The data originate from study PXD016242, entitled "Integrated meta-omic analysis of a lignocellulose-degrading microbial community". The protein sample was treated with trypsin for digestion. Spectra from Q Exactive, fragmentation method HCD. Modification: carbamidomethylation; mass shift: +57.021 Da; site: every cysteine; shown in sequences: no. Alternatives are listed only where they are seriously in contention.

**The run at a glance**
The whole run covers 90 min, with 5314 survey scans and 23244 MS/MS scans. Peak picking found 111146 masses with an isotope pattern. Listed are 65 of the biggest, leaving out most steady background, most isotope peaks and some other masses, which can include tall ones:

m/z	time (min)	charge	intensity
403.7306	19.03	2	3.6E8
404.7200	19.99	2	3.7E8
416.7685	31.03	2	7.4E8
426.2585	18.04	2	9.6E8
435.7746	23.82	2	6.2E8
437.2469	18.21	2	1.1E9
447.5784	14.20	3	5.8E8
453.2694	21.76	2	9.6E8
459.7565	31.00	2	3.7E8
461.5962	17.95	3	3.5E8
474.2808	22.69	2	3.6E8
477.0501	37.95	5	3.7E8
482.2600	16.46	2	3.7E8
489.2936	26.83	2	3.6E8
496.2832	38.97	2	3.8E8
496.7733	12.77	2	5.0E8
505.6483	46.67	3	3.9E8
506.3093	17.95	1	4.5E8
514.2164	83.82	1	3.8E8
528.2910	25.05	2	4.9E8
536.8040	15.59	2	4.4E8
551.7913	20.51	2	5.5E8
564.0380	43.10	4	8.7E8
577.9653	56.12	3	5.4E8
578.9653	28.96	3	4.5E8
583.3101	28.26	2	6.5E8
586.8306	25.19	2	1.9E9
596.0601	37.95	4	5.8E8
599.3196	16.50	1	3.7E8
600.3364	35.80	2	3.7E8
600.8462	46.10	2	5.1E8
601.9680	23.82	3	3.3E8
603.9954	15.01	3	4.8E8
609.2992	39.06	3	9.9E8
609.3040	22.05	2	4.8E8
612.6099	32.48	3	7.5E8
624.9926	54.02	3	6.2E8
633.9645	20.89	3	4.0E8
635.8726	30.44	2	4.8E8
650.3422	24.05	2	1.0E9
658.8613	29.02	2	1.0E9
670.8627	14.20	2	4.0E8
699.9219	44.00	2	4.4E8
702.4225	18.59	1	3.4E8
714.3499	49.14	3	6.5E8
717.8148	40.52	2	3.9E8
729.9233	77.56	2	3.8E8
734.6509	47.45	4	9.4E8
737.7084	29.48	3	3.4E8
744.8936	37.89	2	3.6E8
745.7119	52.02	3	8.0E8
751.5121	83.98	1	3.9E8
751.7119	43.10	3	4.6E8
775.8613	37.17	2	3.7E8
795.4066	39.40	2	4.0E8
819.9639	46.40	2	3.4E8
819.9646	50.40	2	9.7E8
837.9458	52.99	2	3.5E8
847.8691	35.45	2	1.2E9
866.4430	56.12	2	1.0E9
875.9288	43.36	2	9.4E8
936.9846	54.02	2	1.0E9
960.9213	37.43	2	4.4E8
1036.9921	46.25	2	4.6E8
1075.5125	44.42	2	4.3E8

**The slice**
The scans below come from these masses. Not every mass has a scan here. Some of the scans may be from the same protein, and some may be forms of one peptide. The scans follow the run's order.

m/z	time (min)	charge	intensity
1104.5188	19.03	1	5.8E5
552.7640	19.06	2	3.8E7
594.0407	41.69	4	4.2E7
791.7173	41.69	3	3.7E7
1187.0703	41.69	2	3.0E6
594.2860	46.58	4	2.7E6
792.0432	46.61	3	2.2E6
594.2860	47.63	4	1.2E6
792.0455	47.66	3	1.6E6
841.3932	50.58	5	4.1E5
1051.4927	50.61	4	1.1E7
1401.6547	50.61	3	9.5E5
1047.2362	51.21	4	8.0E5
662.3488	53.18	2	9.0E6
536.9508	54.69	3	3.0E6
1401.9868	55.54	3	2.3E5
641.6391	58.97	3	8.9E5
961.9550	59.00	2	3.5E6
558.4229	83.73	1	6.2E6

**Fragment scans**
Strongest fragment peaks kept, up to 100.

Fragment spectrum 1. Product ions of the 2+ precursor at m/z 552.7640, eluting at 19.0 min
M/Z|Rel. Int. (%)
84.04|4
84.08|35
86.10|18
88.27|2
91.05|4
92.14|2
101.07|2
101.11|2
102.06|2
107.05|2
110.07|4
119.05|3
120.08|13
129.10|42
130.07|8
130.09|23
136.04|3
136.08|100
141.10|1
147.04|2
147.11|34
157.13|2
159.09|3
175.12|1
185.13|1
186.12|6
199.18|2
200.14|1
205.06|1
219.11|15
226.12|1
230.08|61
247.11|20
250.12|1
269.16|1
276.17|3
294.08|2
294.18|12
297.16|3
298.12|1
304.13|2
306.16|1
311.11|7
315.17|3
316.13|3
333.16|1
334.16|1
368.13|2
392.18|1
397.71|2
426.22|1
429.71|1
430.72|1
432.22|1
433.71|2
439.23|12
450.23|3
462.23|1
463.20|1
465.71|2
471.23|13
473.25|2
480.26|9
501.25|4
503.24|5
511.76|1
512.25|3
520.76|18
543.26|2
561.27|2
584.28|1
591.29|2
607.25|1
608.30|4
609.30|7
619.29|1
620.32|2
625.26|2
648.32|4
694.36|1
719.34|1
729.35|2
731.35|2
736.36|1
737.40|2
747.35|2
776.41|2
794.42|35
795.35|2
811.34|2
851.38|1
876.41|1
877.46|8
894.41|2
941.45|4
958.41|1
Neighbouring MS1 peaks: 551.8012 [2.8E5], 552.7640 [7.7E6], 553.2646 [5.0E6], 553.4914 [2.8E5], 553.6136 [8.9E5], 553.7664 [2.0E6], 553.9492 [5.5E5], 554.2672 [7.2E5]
Ion assignments: {"84.04": "imm E-H2O", "84.08": "imm K-NH3", "101.11": "imm K", "102.06": "imm E", "120.08": "imm F", "129.10": "y1-H2O", "130.09": "y1-NH3", "136.08": "imm Y", "147.11": "y1", "159.09": "imm W", "186.12": "GK internal", "205.06": "M(+15.99)G internal", "247.11": "b2-CH4SO", "276.17": "y2-H2O", "294.18": "y2", "297.16": "GKE-H2O internal", "298.12": "EW-H2O internal", "304.13": "b5-H2O++", "306.16": "WF-CO internal", "311.11": "b2", "315.17": "GKE internal", "316.13": "EW internal", "333.16": "M(+15.99)GK internal", "334.16": "WF internal", "368.13": "b3", "397.71": "y6++", "432.22": "b4-CH4SO", "439.23": "y7-CH4SO++", "462.23": "y7-H2O++", "463.20": "EWF internal", "471.23": "y7++", "480.26": "y3", "501.25": "GKEW internal", "520.76": "p-CH4SO++", "561.27": "b5-CH4SO", "591.29": "y4-H2O", "607.25": "b5-H2O", "609.30": "y4", "625.26": "b5", "737.40": "y5", "747.35": "b6-CH4SO", "776.41": "y6-H2O", "794.42": "y6", "811.34": "b6", "877.46": "y7-CH4SO", "894.41": "b7-CH4SO", "941.45": "y7", "958.41": "b7"}
Assignment: YM(+15.99)GKEWFK (secure)

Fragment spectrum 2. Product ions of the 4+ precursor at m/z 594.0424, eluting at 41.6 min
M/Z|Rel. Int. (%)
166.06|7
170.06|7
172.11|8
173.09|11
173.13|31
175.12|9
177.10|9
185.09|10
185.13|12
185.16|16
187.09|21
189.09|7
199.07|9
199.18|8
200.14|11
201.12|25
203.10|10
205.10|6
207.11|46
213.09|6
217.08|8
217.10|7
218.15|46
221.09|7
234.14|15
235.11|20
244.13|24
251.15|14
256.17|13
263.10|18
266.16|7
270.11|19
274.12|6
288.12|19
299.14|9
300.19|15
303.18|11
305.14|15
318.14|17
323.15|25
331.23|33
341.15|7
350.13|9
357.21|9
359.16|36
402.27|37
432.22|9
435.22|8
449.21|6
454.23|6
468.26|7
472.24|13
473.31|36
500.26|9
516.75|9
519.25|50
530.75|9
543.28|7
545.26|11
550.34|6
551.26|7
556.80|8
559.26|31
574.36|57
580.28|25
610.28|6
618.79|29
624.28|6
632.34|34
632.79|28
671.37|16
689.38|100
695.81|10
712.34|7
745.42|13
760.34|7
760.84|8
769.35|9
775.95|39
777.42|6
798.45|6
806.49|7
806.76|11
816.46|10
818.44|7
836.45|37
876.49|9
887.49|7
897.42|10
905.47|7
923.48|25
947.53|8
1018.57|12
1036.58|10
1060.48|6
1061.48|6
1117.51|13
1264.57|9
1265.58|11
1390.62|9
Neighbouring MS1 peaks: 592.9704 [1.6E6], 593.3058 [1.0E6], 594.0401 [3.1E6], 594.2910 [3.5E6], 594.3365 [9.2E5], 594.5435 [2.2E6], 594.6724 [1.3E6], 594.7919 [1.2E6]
Ion assignments: {"173.09": "TA internal", "177.10": "GF-CO internal", "185.13": "AL internal", "189.09": "DT-CO internal", "199.07": "DT-H2O internal", "200.14": "y2-H2O", "201.12": "y2-NH3", "205.10": "GF internal", "207.11": "SF-CO internal", "217.08": "DT internal", "217.10": "SF-H2O internal", "218.15": "y2", "221.09": "GY internal", "235.11": "SF internal", "244.13": "TAA internal", "256.17": "AAL internal", "263.10": "FD internal", "266.16": "HK internal", "270.11": "DTA-H2O internal", "274.12": "WS internal", "288.12": "DTA internal", "305.14": "b3-H2O", "318.14": "PGY internal", "323.15": "b3", "331.23": "y3", "350.13": "SFD internal", "357.21": "TAAL internal", "359.16": "DTAA internal", "402.27": "y4", "449.21": "b8++", "473.31": "y5", "530.75": "b9++", "559.26": "b10++", "574.36": "y6", "580.28": "b5", "624.28": "b11-NH3++", "632.79": "b11++", "671.37": "y7-H2O", "689.38": "y7", "760.34": "b13-H2O++", "760.84": "b13-NH3++", "769.35": "b13++", "818.44": "y8-H2O", "836.45": "y8", "897.42": "b8", "905.47": "y9-H2O", "923.48": "y9", "1060.48": "b9", "1061.48": "b9 iso1", "1117.51": "b10", "1264.57": "b11", "1265.58": "b11 iso1"}
Assignment: NAHKEPGYYGFWSFDTAALAK (secure)
Looks chimeric with: ETPTRPLVAALLSEGAR (3+), giving y1 175.12, y3 303.18, y4 432.22, y5 519.25, y6 632.34, y7 745.42, y8 816.46, y9 887.49, b10 1036.58

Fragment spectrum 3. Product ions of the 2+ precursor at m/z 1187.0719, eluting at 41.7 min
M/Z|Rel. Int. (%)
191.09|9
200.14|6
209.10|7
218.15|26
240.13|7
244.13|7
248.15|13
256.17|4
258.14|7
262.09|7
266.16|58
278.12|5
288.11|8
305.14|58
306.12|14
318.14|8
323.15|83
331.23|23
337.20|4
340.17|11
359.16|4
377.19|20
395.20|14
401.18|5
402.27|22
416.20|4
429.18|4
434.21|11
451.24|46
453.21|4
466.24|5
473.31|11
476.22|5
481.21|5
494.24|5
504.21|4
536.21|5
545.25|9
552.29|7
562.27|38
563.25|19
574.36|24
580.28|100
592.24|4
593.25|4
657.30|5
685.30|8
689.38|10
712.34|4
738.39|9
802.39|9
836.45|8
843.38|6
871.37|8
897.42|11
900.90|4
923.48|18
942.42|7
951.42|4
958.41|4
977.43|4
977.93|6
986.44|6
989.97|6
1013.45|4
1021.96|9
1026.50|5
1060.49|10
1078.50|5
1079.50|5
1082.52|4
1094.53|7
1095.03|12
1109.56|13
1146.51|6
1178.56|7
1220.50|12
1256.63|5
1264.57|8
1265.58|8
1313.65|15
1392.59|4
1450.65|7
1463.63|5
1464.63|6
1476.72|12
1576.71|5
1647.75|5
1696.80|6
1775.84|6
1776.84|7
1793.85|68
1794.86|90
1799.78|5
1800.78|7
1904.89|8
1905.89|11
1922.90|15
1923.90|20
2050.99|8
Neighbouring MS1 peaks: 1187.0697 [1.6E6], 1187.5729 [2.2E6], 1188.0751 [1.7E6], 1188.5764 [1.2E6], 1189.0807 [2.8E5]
The same neutral mass as scan 2, in a different charge state and at about the same time. The peaks in common include that scan's y2, y3, y4, y5, y6, y7, y8 and y9.
Ion assignments: {"200.14": "y2-H2O", "209.10": "AH internal", "218.15": "y2", "240.13": "KE-H2O internal", "244.13": "TAA internal", "256.17": "AAL internal", "258.14": "KE internal", "266.16": "HK internal", "305.14": "b3-H2O", "306.12": "b3-NH3", "318.14": "PGY internal", "323.15": "b3", "331.23": "y3", "337.20": "AHK internal", "359.16": "DTAA internal", "377.19": "HKE-H2O internal", "395.20": "HKE internal", "402.27": "y4", "434.21": "b4-NH3", "451.24": "b4", "466.24": "AHKE internal", "473.31": "y5", "481.21": "PGYY internal", "536.21": "WSFD internal", "552.29": "a5", "562.27": "b5-H2O", "563.25": "b5-NH3", "574.36": "y6", "580.28": "b5", "685.30": "PGYYGF internal", "689.38": "y7", "836.45": "y8", "897.42": "b8", "923.48": "y9", "977.43": "b17-H2O++", "977.93": "b17-NH3++", "986.44": "b17++", "1013.45": "b18-NH3++", "1021.96": "b18++", "1060.49": "b9", "1078.50": "b19++", "1094.53": "y19++", "1095.03": "y19++ iso1", "1109.56": "y10", "1178.56": "p-NH3++", "1256.63": "y11", "1264.57": "b11", "1265.58": "b11 iso1", "1313.65": "y12", "1450.65": "b12", "1476.72": "y13", "1696.80": "y15", "1775.84": "y16-H2O", "1776.84": "y16-NH3", "1793.85": "y16", "1794.86": "y16 iso1", "1799.78": "b15", "1800.78": "b15 iso1", "1904.89": "y17-H2O", "1905.89": "y17-H2O iso1", "1922.90": "y17", "1923.90": "y17 iso1", "2050.99": "y18"}
Assignment: NAHKEPGYYGFWSFDTAALAK (secure)

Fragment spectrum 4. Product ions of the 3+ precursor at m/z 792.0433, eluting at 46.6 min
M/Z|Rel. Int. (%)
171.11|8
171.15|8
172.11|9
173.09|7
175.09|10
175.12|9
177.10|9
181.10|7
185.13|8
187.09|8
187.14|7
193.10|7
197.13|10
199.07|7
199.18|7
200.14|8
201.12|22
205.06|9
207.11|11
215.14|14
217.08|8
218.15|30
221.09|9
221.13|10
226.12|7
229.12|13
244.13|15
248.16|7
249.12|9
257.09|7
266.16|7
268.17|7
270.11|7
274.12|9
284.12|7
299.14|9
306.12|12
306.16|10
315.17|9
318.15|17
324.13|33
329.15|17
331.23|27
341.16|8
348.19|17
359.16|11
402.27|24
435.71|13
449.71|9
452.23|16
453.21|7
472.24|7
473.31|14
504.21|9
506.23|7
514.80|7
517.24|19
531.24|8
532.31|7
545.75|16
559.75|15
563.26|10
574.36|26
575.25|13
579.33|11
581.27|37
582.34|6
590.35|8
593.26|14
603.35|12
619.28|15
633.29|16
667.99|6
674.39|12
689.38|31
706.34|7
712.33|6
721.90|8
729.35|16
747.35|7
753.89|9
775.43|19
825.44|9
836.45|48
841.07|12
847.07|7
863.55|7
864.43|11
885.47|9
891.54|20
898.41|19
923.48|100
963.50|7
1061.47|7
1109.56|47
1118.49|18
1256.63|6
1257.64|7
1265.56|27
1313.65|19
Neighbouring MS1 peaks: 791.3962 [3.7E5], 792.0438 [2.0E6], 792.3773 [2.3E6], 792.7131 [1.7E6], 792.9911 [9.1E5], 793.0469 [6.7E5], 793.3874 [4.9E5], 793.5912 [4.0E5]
Compared with scan 2, the neutral mass is about 0.97 Da heavier. Recurring here: scan 2's y2, y3, y4, y5, y6, y7, y8 and y9. Shifted by that mass, divided by the ion's charge: scan 2's b8 to 898.41, b8++ to 449.71, b9 to 1061.47, b9++ to 531.24, b10 to 1118.49.
Ion assignments: {"173.09": "TA internal", "185.13": "AL internal", "193.10": "GY-CO internal", "199.07": "DT-H2O internal", "200.14": "y2-H2O", "201.12": "y2-NH3", "217.08": "DT internal", "218.15": "y2", "221.09": "GY internal", "226.12": "TAA-H2O internal", "244.13": "TAA internal", "266.16": "HK internal", "274.12": "WS internal", "284.12": "EPG internal", "306.12": "b3-H2O", "318.15": "PGY internal", "324.13": "b3", "331.23": "y3", "359.16": "DTAA internal", "402.27": "y4", "449.71": "b8++", "452.23": "b4", "473.31": "y5", "531.24": "b9++", "559.75": "b10++", "563.26": "b5-H2O", "574.36": "y6", "581.27": "b5", "633.29": "b11++", "689.38": "y7", "836.45": "y8", "898.41": "b8", "923.48": "y9", "1061.47": "b9", "1109.56": "y10", "1118.49": "b10", "1256.63": "y11", "1257.64": "y11 iso1", "1265.56": "b11", "1313.65": "y12"}
Assignment: N(+0.98)AHKEPGYYGFWSFDTAALAK (probable)

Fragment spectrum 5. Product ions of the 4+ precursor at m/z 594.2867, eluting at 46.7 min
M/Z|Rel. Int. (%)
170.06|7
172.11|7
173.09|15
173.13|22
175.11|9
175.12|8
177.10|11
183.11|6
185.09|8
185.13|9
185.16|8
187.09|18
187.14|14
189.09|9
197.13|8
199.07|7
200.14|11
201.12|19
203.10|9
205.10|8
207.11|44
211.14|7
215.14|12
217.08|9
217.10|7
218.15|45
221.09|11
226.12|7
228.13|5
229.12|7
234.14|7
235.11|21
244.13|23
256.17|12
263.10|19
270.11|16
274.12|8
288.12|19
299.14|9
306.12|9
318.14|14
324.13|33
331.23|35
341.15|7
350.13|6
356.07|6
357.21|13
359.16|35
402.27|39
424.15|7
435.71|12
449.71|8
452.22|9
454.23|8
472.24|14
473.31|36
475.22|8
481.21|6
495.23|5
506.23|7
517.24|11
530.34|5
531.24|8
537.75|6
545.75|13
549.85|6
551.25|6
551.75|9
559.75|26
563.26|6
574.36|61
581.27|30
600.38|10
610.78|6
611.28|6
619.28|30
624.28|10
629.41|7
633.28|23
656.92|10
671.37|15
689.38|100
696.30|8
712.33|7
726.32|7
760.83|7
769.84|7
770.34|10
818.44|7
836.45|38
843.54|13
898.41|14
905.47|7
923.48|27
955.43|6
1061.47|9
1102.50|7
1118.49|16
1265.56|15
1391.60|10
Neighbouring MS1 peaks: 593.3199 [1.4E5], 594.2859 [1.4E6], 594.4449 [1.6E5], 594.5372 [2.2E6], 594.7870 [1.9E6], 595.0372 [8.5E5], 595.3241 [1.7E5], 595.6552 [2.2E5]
Same neutral mass as scan 4, in a different charge state and at about the same time. Recurring here: scan 4's y2, y3, y4, y5, y6, y7, y8 and y9.
Ion assignments: {"173.09": "TA internal", "177.10": "GF-CO internal", "185.13": "AL internal", "189.09": "DT-CO internal", "199.07": "DT-H2O internal", "200.14": "y2-H2O", "201.12": "y2-NH3", "205.10": "GF internal", "207.11": "SF-CO internal", "217.08": "DT internal", "217.10": "SF-H2O internal", "218.15": "y2", "221.09": "GY internal", "226.12": "TAA-H2O internal", "235.11": "SF internal", "244.13": "TAA internal", "256.17": "AAL internal", "263.10": "FD internal", "270.11": "DTA-H2O internal", "274.12": "WS internal", "288.12": "DTA internal", "306.12": "b3-H2O", "318.14": "PGY internal", "324.13": "b3", "331.23": "y3", "350.13": "SFD internal", "357.21": "TAAL internal", "359.16": "DTAA internal", "402.27": "y4", "449.71": "b8++", "452.22": "b4", "473.31": "y5", "481.21": "PGYY internal", "531.24": "b9++", "559.75": "b10++", "563.26": "b5-H2O", "574.36": "y6", "581.27": "b5", "624.28": "b11-H2O++", "633.28": "b11++", "671.37": "y7-H2O", "689.38": "y7", "726.32": "b12++", "760.83": "b13-H2O++", "769.84": "b13++", "770.34": "b13++ iso1", "818.44": "y8-H2O", "836.45": "y8", "898.41": "b8", "905.47": "y9-H2O", "923.48": "y9", "1061.47": "b9", "1118.49": "b10", "1265.56": "b11"}
Assignment: N(+0.98)AHKEPGYYGFWSFDTAALAK (secure)

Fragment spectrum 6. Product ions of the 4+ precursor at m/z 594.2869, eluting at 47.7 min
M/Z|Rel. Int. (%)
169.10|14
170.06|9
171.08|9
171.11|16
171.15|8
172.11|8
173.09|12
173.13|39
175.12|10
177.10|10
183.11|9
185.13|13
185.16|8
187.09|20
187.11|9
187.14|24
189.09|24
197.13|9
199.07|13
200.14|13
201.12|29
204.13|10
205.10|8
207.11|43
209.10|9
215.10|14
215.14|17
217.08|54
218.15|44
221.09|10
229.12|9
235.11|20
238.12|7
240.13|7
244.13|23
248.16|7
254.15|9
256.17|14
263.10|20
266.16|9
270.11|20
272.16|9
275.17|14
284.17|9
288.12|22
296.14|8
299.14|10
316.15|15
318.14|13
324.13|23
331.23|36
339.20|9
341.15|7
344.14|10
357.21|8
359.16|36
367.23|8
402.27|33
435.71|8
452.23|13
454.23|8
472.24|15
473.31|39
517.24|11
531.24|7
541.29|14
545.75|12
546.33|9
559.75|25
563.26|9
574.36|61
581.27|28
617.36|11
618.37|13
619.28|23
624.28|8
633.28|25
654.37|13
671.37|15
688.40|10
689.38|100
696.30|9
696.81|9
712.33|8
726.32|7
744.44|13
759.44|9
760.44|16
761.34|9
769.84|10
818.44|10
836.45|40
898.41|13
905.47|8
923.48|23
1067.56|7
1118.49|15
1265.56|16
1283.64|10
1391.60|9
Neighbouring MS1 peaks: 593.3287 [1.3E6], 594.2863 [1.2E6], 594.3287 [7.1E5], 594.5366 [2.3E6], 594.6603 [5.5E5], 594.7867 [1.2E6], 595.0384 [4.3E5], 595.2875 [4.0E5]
Same precursor as scan 5. Recurring here: scan 5's y2, y3, y4, y5, y6, y7, y8 and y9.
Ion assignments: {"200.14": "y2-H2O", "201.12": "y2-NH3", "218.15": "y2", "244.13": "TAA internal", "256.17": "AAL internal", "270.11": "DTA-H2O internal", "288.12": "DTA internal", "296.14": "a3", "318.14": "PGY internal", "324.13": "b3", "331.23": "y3", "357.21": "TAAL internal", "359.16": "DTAA internal", "402.27": "y4", "452.23": "b4", "473.31": "y5", "531.24": "b9++", "559.75": "b10++", "563.26": "b5-H2O", "574.36": "y6", "581.27": "b5", "624.28": "b11-H2O++", "633.28": "b11++", "671.37": "y7-H2O", "689.38": "y7", "726.32": "b12++", "769.84": "b13++", "818.44": "y8-H2O", "836.45": "y8", "898.41": "b8", "905.47": "y9-H2O", "923.48": "y9", "1118.49": "b10", "1265.56": "b11"}
Assignment: N(+0.98)AHKEPGYYGFWSFDTAALAK (probable)

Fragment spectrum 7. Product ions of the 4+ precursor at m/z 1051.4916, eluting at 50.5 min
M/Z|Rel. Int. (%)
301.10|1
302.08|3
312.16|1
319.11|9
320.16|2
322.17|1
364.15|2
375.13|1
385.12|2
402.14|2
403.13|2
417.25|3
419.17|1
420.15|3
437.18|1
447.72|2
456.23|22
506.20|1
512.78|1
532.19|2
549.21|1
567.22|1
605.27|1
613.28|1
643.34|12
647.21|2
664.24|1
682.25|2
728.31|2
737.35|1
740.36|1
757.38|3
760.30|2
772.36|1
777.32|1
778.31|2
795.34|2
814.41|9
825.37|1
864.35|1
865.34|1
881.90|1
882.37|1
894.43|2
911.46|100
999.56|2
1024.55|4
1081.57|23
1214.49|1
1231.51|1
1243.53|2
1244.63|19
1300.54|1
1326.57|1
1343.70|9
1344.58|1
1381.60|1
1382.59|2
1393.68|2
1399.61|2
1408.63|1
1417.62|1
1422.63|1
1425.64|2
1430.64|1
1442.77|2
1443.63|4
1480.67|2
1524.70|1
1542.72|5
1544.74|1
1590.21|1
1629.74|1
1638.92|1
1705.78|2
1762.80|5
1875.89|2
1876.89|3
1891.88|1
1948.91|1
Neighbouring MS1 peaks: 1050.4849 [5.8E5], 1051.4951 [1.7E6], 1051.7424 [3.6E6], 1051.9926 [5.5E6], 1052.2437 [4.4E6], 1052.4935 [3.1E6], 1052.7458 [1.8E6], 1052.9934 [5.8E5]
Ion assignments: {"301.10": "b3-H2O", "302.08": "b3-NH3", "319.11": "b3", "320.16": "VYG internal", "322.17": "y5++", "364.15": "TFD internal", "402.14": "b4-H2O", "403.13": "b4-NH3", "417.25": "y3", "419.17": "SWY-H2O internal", "420.15": "b4", "437.18": "SWY internal", "447.72": "y8-NH3++", "456.23": "y8++", "512.78": "y9++", "549.21": "b5-H2O", "567.22": "b5", "613.28": "PKEEE internal", "643.34": "y5", "664.24": "b6-H2O", "682.25": "b6", "728.31": "PKEEED internal", "740.36": "y6-NH3", "757.38": "y6", "777.32": "b7-H2O", "778.31": "b7-NH3", "795.34": "b7", "814.41": "y7", "864.35": "b8-H2O", "865.34": "b8-NH3", "882.37": "b8", "894.43": "y8-NH3", "911.46": "y8", "1024.55": "y9", "1081.57": "y10", "1214.49": "b10-NH3", "1231.51": "b10", "1244.63": "y11", "1300.54": "b11-H2O", "1343.70": "y12", "1393.68": "y24++", "1399.61": "b12-H2O", "1417.62": "b12", "1430.64": "b24++", "1442.77": "y13", "1590.21": "b27++"}
Assignment: NGM(+15.99)TFDLSWYSVPKEEEDKEEETVVYGIPGNPELER (secure)

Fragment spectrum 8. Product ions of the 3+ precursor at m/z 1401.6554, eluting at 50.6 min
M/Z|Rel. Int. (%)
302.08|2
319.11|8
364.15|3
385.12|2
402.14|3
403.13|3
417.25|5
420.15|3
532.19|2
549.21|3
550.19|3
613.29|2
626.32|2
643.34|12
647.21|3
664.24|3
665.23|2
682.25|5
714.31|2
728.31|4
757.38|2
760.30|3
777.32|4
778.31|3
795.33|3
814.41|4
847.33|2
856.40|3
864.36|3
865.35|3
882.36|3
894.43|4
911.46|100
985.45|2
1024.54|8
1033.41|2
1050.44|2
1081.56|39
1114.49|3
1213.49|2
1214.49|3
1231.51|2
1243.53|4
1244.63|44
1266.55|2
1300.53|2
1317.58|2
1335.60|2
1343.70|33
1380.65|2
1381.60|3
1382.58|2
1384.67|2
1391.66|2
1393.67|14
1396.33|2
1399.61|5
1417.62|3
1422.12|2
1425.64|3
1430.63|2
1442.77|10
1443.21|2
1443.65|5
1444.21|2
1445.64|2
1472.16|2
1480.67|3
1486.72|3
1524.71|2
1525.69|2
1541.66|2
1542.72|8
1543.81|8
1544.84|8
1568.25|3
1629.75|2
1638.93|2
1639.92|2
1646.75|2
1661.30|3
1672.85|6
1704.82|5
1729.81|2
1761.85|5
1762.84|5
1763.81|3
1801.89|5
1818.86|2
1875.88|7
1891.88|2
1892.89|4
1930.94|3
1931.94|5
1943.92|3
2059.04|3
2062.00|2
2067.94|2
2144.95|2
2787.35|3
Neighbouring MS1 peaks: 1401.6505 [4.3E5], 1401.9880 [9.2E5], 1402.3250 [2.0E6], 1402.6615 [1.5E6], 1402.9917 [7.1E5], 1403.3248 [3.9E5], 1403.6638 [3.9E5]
The same neutral mass as scan 7, in a different charge state and at about the same time. The peaks in common include that scan's y7, y8, y9, y10, y11, y12, y13 and y24++.
Ion assignments: {"302.08": "b3-NH3", "319.11": "b3", "364.15": "TFD internal", "402.14": "b4-H2O", "403.13": "b4-NH3", "417.25": "y3", "420.15": "b4", "549.21": "b5-H2O", "550.19": "b5-NH3", "613.29": "PKEEE internal", "626.32": "y5-NH3", "643.34": "y5", "664.24": "b6-H2O", "665.23": "b6-NH3", "682.25": "b6", "728.31": "PKEEED internal", "757.38": "y6", "777.32": "b7-H2O", "778.31": "b7-NH3", "795.33": "b7", "814.41": "y7", "864.36": "b8-H2O", "865.35": "b8-NH3", "882.36": "b8", "894.43": "y8-NH3", "911.46": "y8", "1024.54": "y9", "1050.44": "b9-H2O", "1081.56": "y10", "1213.49": "b10-H2O", "1214.49": "b10-H2O iso1", "1231.51": "b10", "1244.63": "y11", "1300.53": "b11-H2O", "1343.70": "y12", "1384.67": "y24-H2O++", "1393.67": "y24++", "1399.61": "b12-H2O", "1422.12": "b24-NH3++", "1430.63": "b24++", "1442.77": "y13", "1443.21": "y25++", "1486.72": "y26++", "1543.81": "y14", "1568.25": "y27++", "1646.75": "b28++", "1661.30": "y28++", "1672.85": "y15", "1704.82": "y29++", "1801.89": "y16", "1818.86": "y31++", "1930.94": "y17", "1931.94": "y17 iso1", "2059.04": "y18"}
Assignment: NGM(+15.99)TFDLSWYSVPKEEEDKEEETVVYGIPGNPELER (secure)

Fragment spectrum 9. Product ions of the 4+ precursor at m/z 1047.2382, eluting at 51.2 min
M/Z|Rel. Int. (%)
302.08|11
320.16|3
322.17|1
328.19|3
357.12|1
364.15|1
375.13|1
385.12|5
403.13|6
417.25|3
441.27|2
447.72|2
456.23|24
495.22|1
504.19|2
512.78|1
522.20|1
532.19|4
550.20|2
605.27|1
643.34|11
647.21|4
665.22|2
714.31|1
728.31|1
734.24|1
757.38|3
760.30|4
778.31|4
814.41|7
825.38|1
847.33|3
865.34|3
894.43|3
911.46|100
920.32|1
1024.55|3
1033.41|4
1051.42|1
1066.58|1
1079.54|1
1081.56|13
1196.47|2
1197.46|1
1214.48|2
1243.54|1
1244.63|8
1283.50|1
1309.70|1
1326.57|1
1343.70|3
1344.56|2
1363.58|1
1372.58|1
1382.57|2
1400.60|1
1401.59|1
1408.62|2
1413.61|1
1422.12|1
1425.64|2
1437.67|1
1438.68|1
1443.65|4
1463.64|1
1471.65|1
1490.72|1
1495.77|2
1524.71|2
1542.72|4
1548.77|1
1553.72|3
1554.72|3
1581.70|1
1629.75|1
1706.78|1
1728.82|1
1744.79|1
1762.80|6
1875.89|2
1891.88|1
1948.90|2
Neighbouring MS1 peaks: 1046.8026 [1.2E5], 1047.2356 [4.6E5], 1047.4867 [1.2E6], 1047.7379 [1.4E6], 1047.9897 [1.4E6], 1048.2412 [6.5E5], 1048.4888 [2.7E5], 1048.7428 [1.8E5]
Against scan 7, this peptide measures about 17.01 Da lighter. Recurring here: that scan's y7, y8, y8++, y9, y9++, y10, y11 and y12. Shifted by that mass: scan 7's b5 to 550.20, b6 to 665.22, b7 to 778.31, b8 to 865.34, b10 to 1214.48.
Ion assignments: {"302.08": "b3", "320.16": "VYG internal", "322.17": "y5++", "364.15": "TFD internal", "375.13": "a4", "385.12": "b4-H2O", "403.13": "b4", "417.25": "y3", "447.72": "y8-NH3++", "456.23": "y8++", "495.22": "PGNPE internal", "512.78": "y9++", "522.20": "a5", "532.19": "b5-H2O", "550.20": "b5", "643.34": "y5", "647.21": "b6-H2O", "665.22": "b6", "714.31": "b7-CH4SO", "728.31": "PKEEED internal", "757.38": "y6", "760.30": "b7-H2O", "778.31": "b7", "814.41": "y7", "847.33": "b8-H2O", "865.34": "b8", "894.43": "y8-NH3", "911.46": "y8", "1024.55": "y9", "1033.41": "b9-H2O", "1051.42": "b9", "1081.56": "y10", "1196.47": "b10-H2O", "1197.46": "b10-NH3", "1214.48": "b10", "1244.63": "y11", "1283.50": "b11-H2O", "1343.70": "y12", "1363.58": "b23-H2O++", "1372.58": "b23++", "1382.57": "b12-H2O", "1400.60": "b12", "1401.59": "b12 iso1", "1413.61": "b24-NH3++", "1422.12": "b24++", "1471.65": "b25++", "1581.70": "b27++"}
Assignment: N(-17.03)GM(+15.99)TFDLSWYSVPKEEEDKEEETVVYGIPGNPELER (favoured)

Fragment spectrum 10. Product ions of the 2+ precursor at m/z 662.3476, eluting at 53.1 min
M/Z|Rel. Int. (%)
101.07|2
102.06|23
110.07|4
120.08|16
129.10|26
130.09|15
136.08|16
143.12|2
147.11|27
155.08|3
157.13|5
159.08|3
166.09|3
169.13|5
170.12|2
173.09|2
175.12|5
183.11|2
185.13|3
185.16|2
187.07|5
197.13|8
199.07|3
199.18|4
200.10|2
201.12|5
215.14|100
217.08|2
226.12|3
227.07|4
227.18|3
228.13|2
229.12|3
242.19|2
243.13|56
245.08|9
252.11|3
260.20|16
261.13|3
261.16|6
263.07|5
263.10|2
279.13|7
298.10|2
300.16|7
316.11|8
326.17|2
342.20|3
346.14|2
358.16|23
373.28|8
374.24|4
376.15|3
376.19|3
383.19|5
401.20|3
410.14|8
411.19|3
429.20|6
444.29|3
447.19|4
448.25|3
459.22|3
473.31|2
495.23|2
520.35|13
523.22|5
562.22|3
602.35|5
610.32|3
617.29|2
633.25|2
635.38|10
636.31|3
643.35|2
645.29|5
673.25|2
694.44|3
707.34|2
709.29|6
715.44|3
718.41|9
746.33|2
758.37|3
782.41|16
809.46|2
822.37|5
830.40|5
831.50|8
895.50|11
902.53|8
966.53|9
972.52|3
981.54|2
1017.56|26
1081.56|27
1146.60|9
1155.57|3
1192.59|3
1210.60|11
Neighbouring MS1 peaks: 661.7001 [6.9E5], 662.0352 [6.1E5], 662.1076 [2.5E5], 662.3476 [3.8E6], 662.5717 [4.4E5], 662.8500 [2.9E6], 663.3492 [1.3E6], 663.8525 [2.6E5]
Ion assignments: {"102.06": "imm E", "120.08": "imm F", "129.10": "y1-H2O", "130.09": "y1-NH3", "147.11": "y1", "157.13": "AL-CO internal", "159.08": "DA-CO internal", "185.13": "AL internal", "187.07": "DA internal", "199.18": "LL-CO internal", "215.14": "a2", "217.08": "ED-CO internal", "227.07": "ED-H2O internal", "227.18": "LL internal", "242.19": "y2-H2O", "243.13": "b2", "245.08": "ED internal", "260.20": "y2", "261.13": "LM(+15.99) internal", "263.07": "M(+15.99)D internal", "263.10": "DF internal", "298.10": "EDA-H2O internal", "300.16": "DAL internal", "316.11": "EDA internal", "358.16": "b3", "373.28": "y3", "376.15": "LM(+15.99)D internal", "376.19": "DFL internal", "383.19": "y6-NH3++", "401.20": "a4", "410.14": "M(+15.99)DF internal", "411.19": "b4-H2O", "429.20": "b4", "447.19": "DALM(+15.99) internal", "448.25": "y7++", "520.35": "y4", "523.22": "LM(+15.99)DF internal", "635.38": "y5", "718.41": "y6-CH4SO", "782.41": "y6", "831.50": "y7-CH4SO", "895.50": "y7", "902.53": "y8-CH4SO", "966.53": "y8", "1017.56": "y9-CH4SO", "1081.56": "y9", "1146.60": "y10-CH4SO", "1192.59": "y10-H2O", "1210.60": "y10"}
Assignment: IEDALM(+15.99)DFLLK (secure)

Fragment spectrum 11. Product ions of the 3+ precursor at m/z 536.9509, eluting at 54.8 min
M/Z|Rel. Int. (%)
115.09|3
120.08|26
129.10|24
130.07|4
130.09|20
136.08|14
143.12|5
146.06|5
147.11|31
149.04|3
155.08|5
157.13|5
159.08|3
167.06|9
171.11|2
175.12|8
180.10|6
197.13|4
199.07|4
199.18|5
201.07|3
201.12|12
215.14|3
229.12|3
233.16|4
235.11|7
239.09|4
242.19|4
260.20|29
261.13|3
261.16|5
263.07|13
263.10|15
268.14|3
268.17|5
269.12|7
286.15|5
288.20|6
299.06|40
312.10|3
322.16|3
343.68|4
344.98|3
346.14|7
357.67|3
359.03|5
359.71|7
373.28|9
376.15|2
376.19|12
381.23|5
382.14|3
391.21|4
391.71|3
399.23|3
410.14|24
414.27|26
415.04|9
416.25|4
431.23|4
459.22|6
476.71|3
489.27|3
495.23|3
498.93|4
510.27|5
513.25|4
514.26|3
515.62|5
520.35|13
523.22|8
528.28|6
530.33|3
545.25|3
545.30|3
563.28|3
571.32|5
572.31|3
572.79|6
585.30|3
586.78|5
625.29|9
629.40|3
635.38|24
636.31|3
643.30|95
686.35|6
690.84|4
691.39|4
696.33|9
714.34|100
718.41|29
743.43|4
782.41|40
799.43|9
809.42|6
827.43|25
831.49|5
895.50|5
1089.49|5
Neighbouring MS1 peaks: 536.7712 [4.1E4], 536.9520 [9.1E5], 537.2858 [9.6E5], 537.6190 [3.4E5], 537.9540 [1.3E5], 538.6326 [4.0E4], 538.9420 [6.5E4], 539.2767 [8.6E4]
Relative to scan 10, this peptide measures about 285.15 Da heavier. Shared peaks include that scan's y1, y2, y3, y4, y5, y6 and y7. Shifted by that mass: that scan's b2 to 528.28 (b4 here), b3 to 643.30 (b5 here), b4 to 714.34 (b6 here).
Ion assignments: {"120.08": "imm F", "129.10": "y1-H2O", "130.09": "y1-NH3", "147.11": "y1", "233.16": "FL-CO internal", "235.11": "DF-CO internal", "242.19": "y2-H2O", "260.20": "y2", "261.13": "LM(+15.99) internal", "261.16": "FL internal", "263.07": "M(+15.99)D internal", "263.10": "DF internal", "268.14": "b2-H2O", "269.12": "b2-NH3", "286.15": "b2", "322.16": "b5++", "357.67": "b6++", "359.71": "y6-CH4SO++", "373.28": "y3", "376.15": "LM(+15.99)D internal", "376.19": "DFL internal", "381.23": "b3-H2O", "391.71": "y6++", "399.23": "b3", "410.14": "M(+15.99)DF internal", "489.27": "DFLL internal", "510.27": "b4-H2O", "514.26": "RIED internal", "515.62": "p-CH4SO+++", "520.35": "y4", "523.22": "LM(+15.99)DF internal", "528.28": "b4", "545.25": "b9++", "625.29": "b5-H2O", "635.38": "y5", "643.30": "b5", "686.35": "a6", "696.33": "b6-H2O", "714.34": "b6", "718.41": "y6-CH4SO", "782.41": "y6", "799.43": "a7", "809.42": "b7-H2O", "827.43": "b7", "831.49": "y7-CH4SO", "895.50": "y7", "1089.49": "b9"}
Assignment: Q(+0.98)RIEDALM(+15.99)DFLLK (secure)

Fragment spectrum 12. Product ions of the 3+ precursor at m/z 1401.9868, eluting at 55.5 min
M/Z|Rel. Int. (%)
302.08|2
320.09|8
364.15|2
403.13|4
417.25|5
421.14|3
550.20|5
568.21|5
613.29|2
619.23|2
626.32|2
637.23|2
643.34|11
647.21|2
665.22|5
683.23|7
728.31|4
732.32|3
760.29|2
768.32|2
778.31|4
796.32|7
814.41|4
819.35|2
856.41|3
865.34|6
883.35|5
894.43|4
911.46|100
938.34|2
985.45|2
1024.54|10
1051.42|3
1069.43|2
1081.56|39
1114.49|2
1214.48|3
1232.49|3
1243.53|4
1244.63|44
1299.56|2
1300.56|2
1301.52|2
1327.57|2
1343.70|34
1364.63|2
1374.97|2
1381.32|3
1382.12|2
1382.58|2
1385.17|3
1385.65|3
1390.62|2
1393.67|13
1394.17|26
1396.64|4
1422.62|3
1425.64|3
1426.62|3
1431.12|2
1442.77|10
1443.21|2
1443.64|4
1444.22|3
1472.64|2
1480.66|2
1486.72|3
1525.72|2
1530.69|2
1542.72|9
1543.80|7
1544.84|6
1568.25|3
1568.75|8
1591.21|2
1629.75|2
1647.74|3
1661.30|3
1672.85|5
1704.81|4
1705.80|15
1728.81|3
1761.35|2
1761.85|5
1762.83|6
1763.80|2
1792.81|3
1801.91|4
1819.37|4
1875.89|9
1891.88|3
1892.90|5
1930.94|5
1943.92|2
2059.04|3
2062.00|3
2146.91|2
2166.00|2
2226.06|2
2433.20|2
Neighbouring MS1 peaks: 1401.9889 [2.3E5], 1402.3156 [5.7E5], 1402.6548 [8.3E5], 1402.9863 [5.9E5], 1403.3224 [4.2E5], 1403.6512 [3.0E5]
Relative to scan 8, the neutral mass is about 0.99 Da heavier. Recurring here: that scan's y17, y18, y24++, y25++, y26++, y27++, y28++ and y29++. Moved by the same mass: that scan's b4 to 421.14, b6 to 683.23, b7 to 796.32, b8 to 883.35, b10 to 1232.49.
Ion assignments: {"302.08": "b3-H2O", "320.09": "b3", "364.15": "TFD internal", "403.13": "b4-H2O", "417.25": "y3", "421.14": "b4", "550.20": "b5-H2O", "568.21": "b5", "613.29": "PKEEE internal", "619.23": "b6-CH4SO", "626.32": "y5-NH3", "643.34": "y5", "665.22": "b6-H2O", "683.23": "b6", "728.31": "PKEEED internal", "732.32": "b7-CH4SO", "768.32": "a7", "778.31": "b7-H2O", "796.32": "b7", "814.41": "y7", "819.35": "b8-CH4SO", "865.34": "b8-H2O", "883.35": "b8", "894.43": "y8-NH3", "911.46": "y8", "1024.54": "y9", "1051.42": "b9-H2O", "1069.43": "b9", "1081.56": "y10", "1214.48": "b10-H2O", "1232.49": "b10", "1244.63": "y11", "1301.52": "b11-H2O", "1343.70": "y12", "1393.67": "y24++", "1394.17": "y24++ iso1", "1431.12": "b24++", "1442.77": "y13", "1443.21": "y25++", "1480.66": "b25++", "1486.72": "y26++", "1543.80": "y14", "1568.25": "y27++", "1568.75": "y27++ iso1", "1661.30": "y28++", "1672.85": "y15", "1704.81": "y29++", "1761.35": "y30++", "1761.85": "y30++ iso1", "1801.91": "y16", "1930.94": "y17", "2059.04": "y18"}
Assignment: N(+0.98)GM(+15.99)TFDLSWYSVPKEEEDKEEETVVYGIPGNPELER (secure)

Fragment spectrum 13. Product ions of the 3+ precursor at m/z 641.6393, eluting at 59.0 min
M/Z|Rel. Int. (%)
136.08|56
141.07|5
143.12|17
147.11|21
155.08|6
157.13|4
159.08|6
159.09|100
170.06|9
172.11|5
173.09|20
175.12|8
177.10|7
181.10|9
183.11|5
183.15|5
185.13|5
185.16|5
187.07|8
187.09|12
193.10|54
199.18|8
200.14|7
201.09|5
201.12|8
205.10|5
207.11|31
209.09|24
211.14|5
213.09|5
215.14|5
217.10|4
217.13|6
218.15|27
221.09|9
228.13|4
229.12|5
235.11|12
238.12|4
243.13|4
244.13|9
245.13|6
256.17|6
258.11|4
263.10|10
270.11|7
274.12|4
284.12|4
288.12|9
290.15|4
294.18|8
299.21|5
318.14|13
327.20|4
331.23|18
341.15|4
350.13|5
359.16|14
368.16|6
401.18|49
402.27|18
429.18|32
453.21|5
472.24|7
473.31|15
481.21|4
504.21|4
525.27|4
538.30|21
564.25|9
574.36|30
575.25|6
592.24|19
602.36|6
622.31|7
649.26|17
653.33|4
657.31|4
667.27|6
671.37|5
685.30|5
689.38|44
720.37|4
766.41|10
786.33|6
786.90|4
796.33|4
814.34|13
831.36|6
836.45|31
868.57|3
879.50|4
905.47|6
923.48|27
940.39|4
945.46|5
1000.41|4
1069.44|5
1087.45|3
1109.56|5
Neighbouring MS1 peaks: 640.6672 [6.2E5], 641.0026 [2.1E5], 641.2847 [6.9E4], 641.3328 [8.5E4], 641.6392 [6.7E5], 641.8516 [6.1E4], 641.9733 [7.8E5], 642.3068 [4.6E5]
Relative to scan 3, this peptide measures about 450.23 Da lighter. Recurring here: that scan's y3, y4, y5, y6, y7, y8, y9 and y10. Moved by the same mass: scan 3's b11 to 814.34 (b7 here), b12 to 1000.41 (b8 here).
Ion assignments: {"136.08": "imm Y", "147.11": "y1", "155.08": "PG internal", "157.13": "AL-CO internal", "159.09": "imm W", "173.09": "TA internal", "177.10": "GF-CO internal", "185.13": "AL internal", "193.10": "GY-CO internal", "200.14": "y2-H2O", "201.12": "y2-NH3", "205.10": "GF internal", "207.11": "SF-CO internal", "209.09": "b2-H2O", "217.10": "SF-H2O internal", "218.15": "y2", "221.09": "GY internal", "235.11": "SF internal", "244.13": "TAA internal", "256.17": "AAL internal", "263.10": "FD internal", "270.11": "DTA-H2O internal", "274.12": "WS internal", "284.12": "b3", "288.12": "DTA internal", "318.14": "PGY internal", "327.20": "AALA internal", "331.23": "y3", "350.13": "SFD internal", "359.16": "DTAA internal", "368.16": "YGF internal", "402.27": "y4", "429.18": "b4-H2O", "473.31": "y5", "481.21": "PGYY internal", "574.36": "y6", "592.24": "b5-H2O", "649.26": "b6-H2O", "667.27": "b6", "671.37": "y7-H2O", "685.30": "PGYYGF internal", "689.38": "y7", "796.33": "b7-H2O", "814.34": "b7", "836.45": "y8", "905.47": "y9-H2O", "923.48": "y9", "1000.41": "b8", "1069.44": "b9-H2O", "1087.45": "b9", "1109.56": "y10"}
Assignment: EPGYYGFWSFDTAALAK (secure)

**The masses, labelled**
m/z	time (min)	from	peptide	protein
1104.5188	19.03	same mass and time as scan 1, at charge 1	YM(+15.99)GKEWFK	DUF1911 domain-containing protein (A3DJC5)
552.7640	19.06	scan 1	YM(+15.99)GKEWFK	DUF1911 domain-containing protein (A3DJC5)
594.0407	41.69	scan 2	NAHKEPGYYGFWSFDTAALAK	DUF1911 domain-containing protein (A3DJC5)
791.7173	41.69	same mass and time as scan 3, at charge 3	NAHKEPGYYGFWSFDTAALAK	DUF1911 domain-containing protein (A3DJC5)
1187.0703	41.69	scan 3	NAHKEPGYYGFWSFDTAALAK	DUF1911 domain-containing protein (A3DJC5)
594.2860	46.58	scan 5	N(+0.98)AHKEPGYYGFWSFDTAALAK	DUF1911 domain-containing protein (A3DJC5)
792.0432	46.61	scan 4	N(+0.98)AHKEPGYYGFWSFDTAALAK	DUF1911 domain-containing protein (A3DJC5)
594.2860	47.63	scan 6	N(+0.98)AHKEPGYYGFWSFDTAALAK	DUF1911 domain-containing protein (A3DJC5)
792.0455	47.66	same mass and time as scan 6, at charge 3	N(+0.98)AHKEPGYYGFWSFDTAALAK	DUF1911 domain-containing protein (A3DJC5)
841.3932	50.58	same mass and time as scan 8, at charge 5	NGM(+15.99)TFDLSWYSVPKEEEDKEEETVVYGIPGNPELER	DUF1911 domain-containing protein (A3DJC5)
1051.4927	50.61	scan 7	NGM(+15.99)TFDLSWYSVPKEEEDKEEETVVYGIPGNPELER	DUF1911 domain-containing protein (A3DJC5)
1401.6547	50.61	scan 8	NGM(+15.99)TFDLSWYSVPKEEEDKEEETVVYGIPGNPELER	DUF1911 domain-containing protein (A3DJC5)
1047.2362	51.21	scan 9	N(-17.03)GM(+15.99)TFDLSWYSVPKEEEDKEEETVVYGIPGNPELER (uncertain)	DUF1911 domain-containing protein (A3DJC5), if the peptide is right
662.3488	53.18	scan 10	IEDALM(+15.99)DFLLK	DUF1911 domain-containing protein (A3DJC5)
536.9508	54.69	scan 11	Q(+0.98)RIEDALM(+15.99)DFLLK	DUF1911 domain-containing protein (A3DJC5)
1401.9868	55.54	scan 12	N(+0.98)GM(+15.99)TFDLSWYSVPKEEEDKEEETVVYGIPGNPELER	DUF1911 domain-containing protein (A3DJC5)
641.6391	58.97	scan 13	EPGYYGFWSFDTAALAK	DUF1911 domain-containing protein (A3DJC5)
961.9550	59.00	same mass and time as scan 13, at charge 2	EPGYYGFWSFDTAALAK	DUF1911 domain-containing protein (A3DJC5)
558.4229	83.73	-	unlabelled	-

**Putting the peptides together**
- Scans 1, 2, 3, 4, 5, 6, 7, 8, 10, 11, 12 and 13: 6 peptides of DUF1911 domain-containing protein (Cthe_2855, A3DJC5, Acetivibrio thermocellus). These scans cover residues 130-142, 187-194, 203-223 and 247-282 of its 412 residues. Scan 9 may belong here too.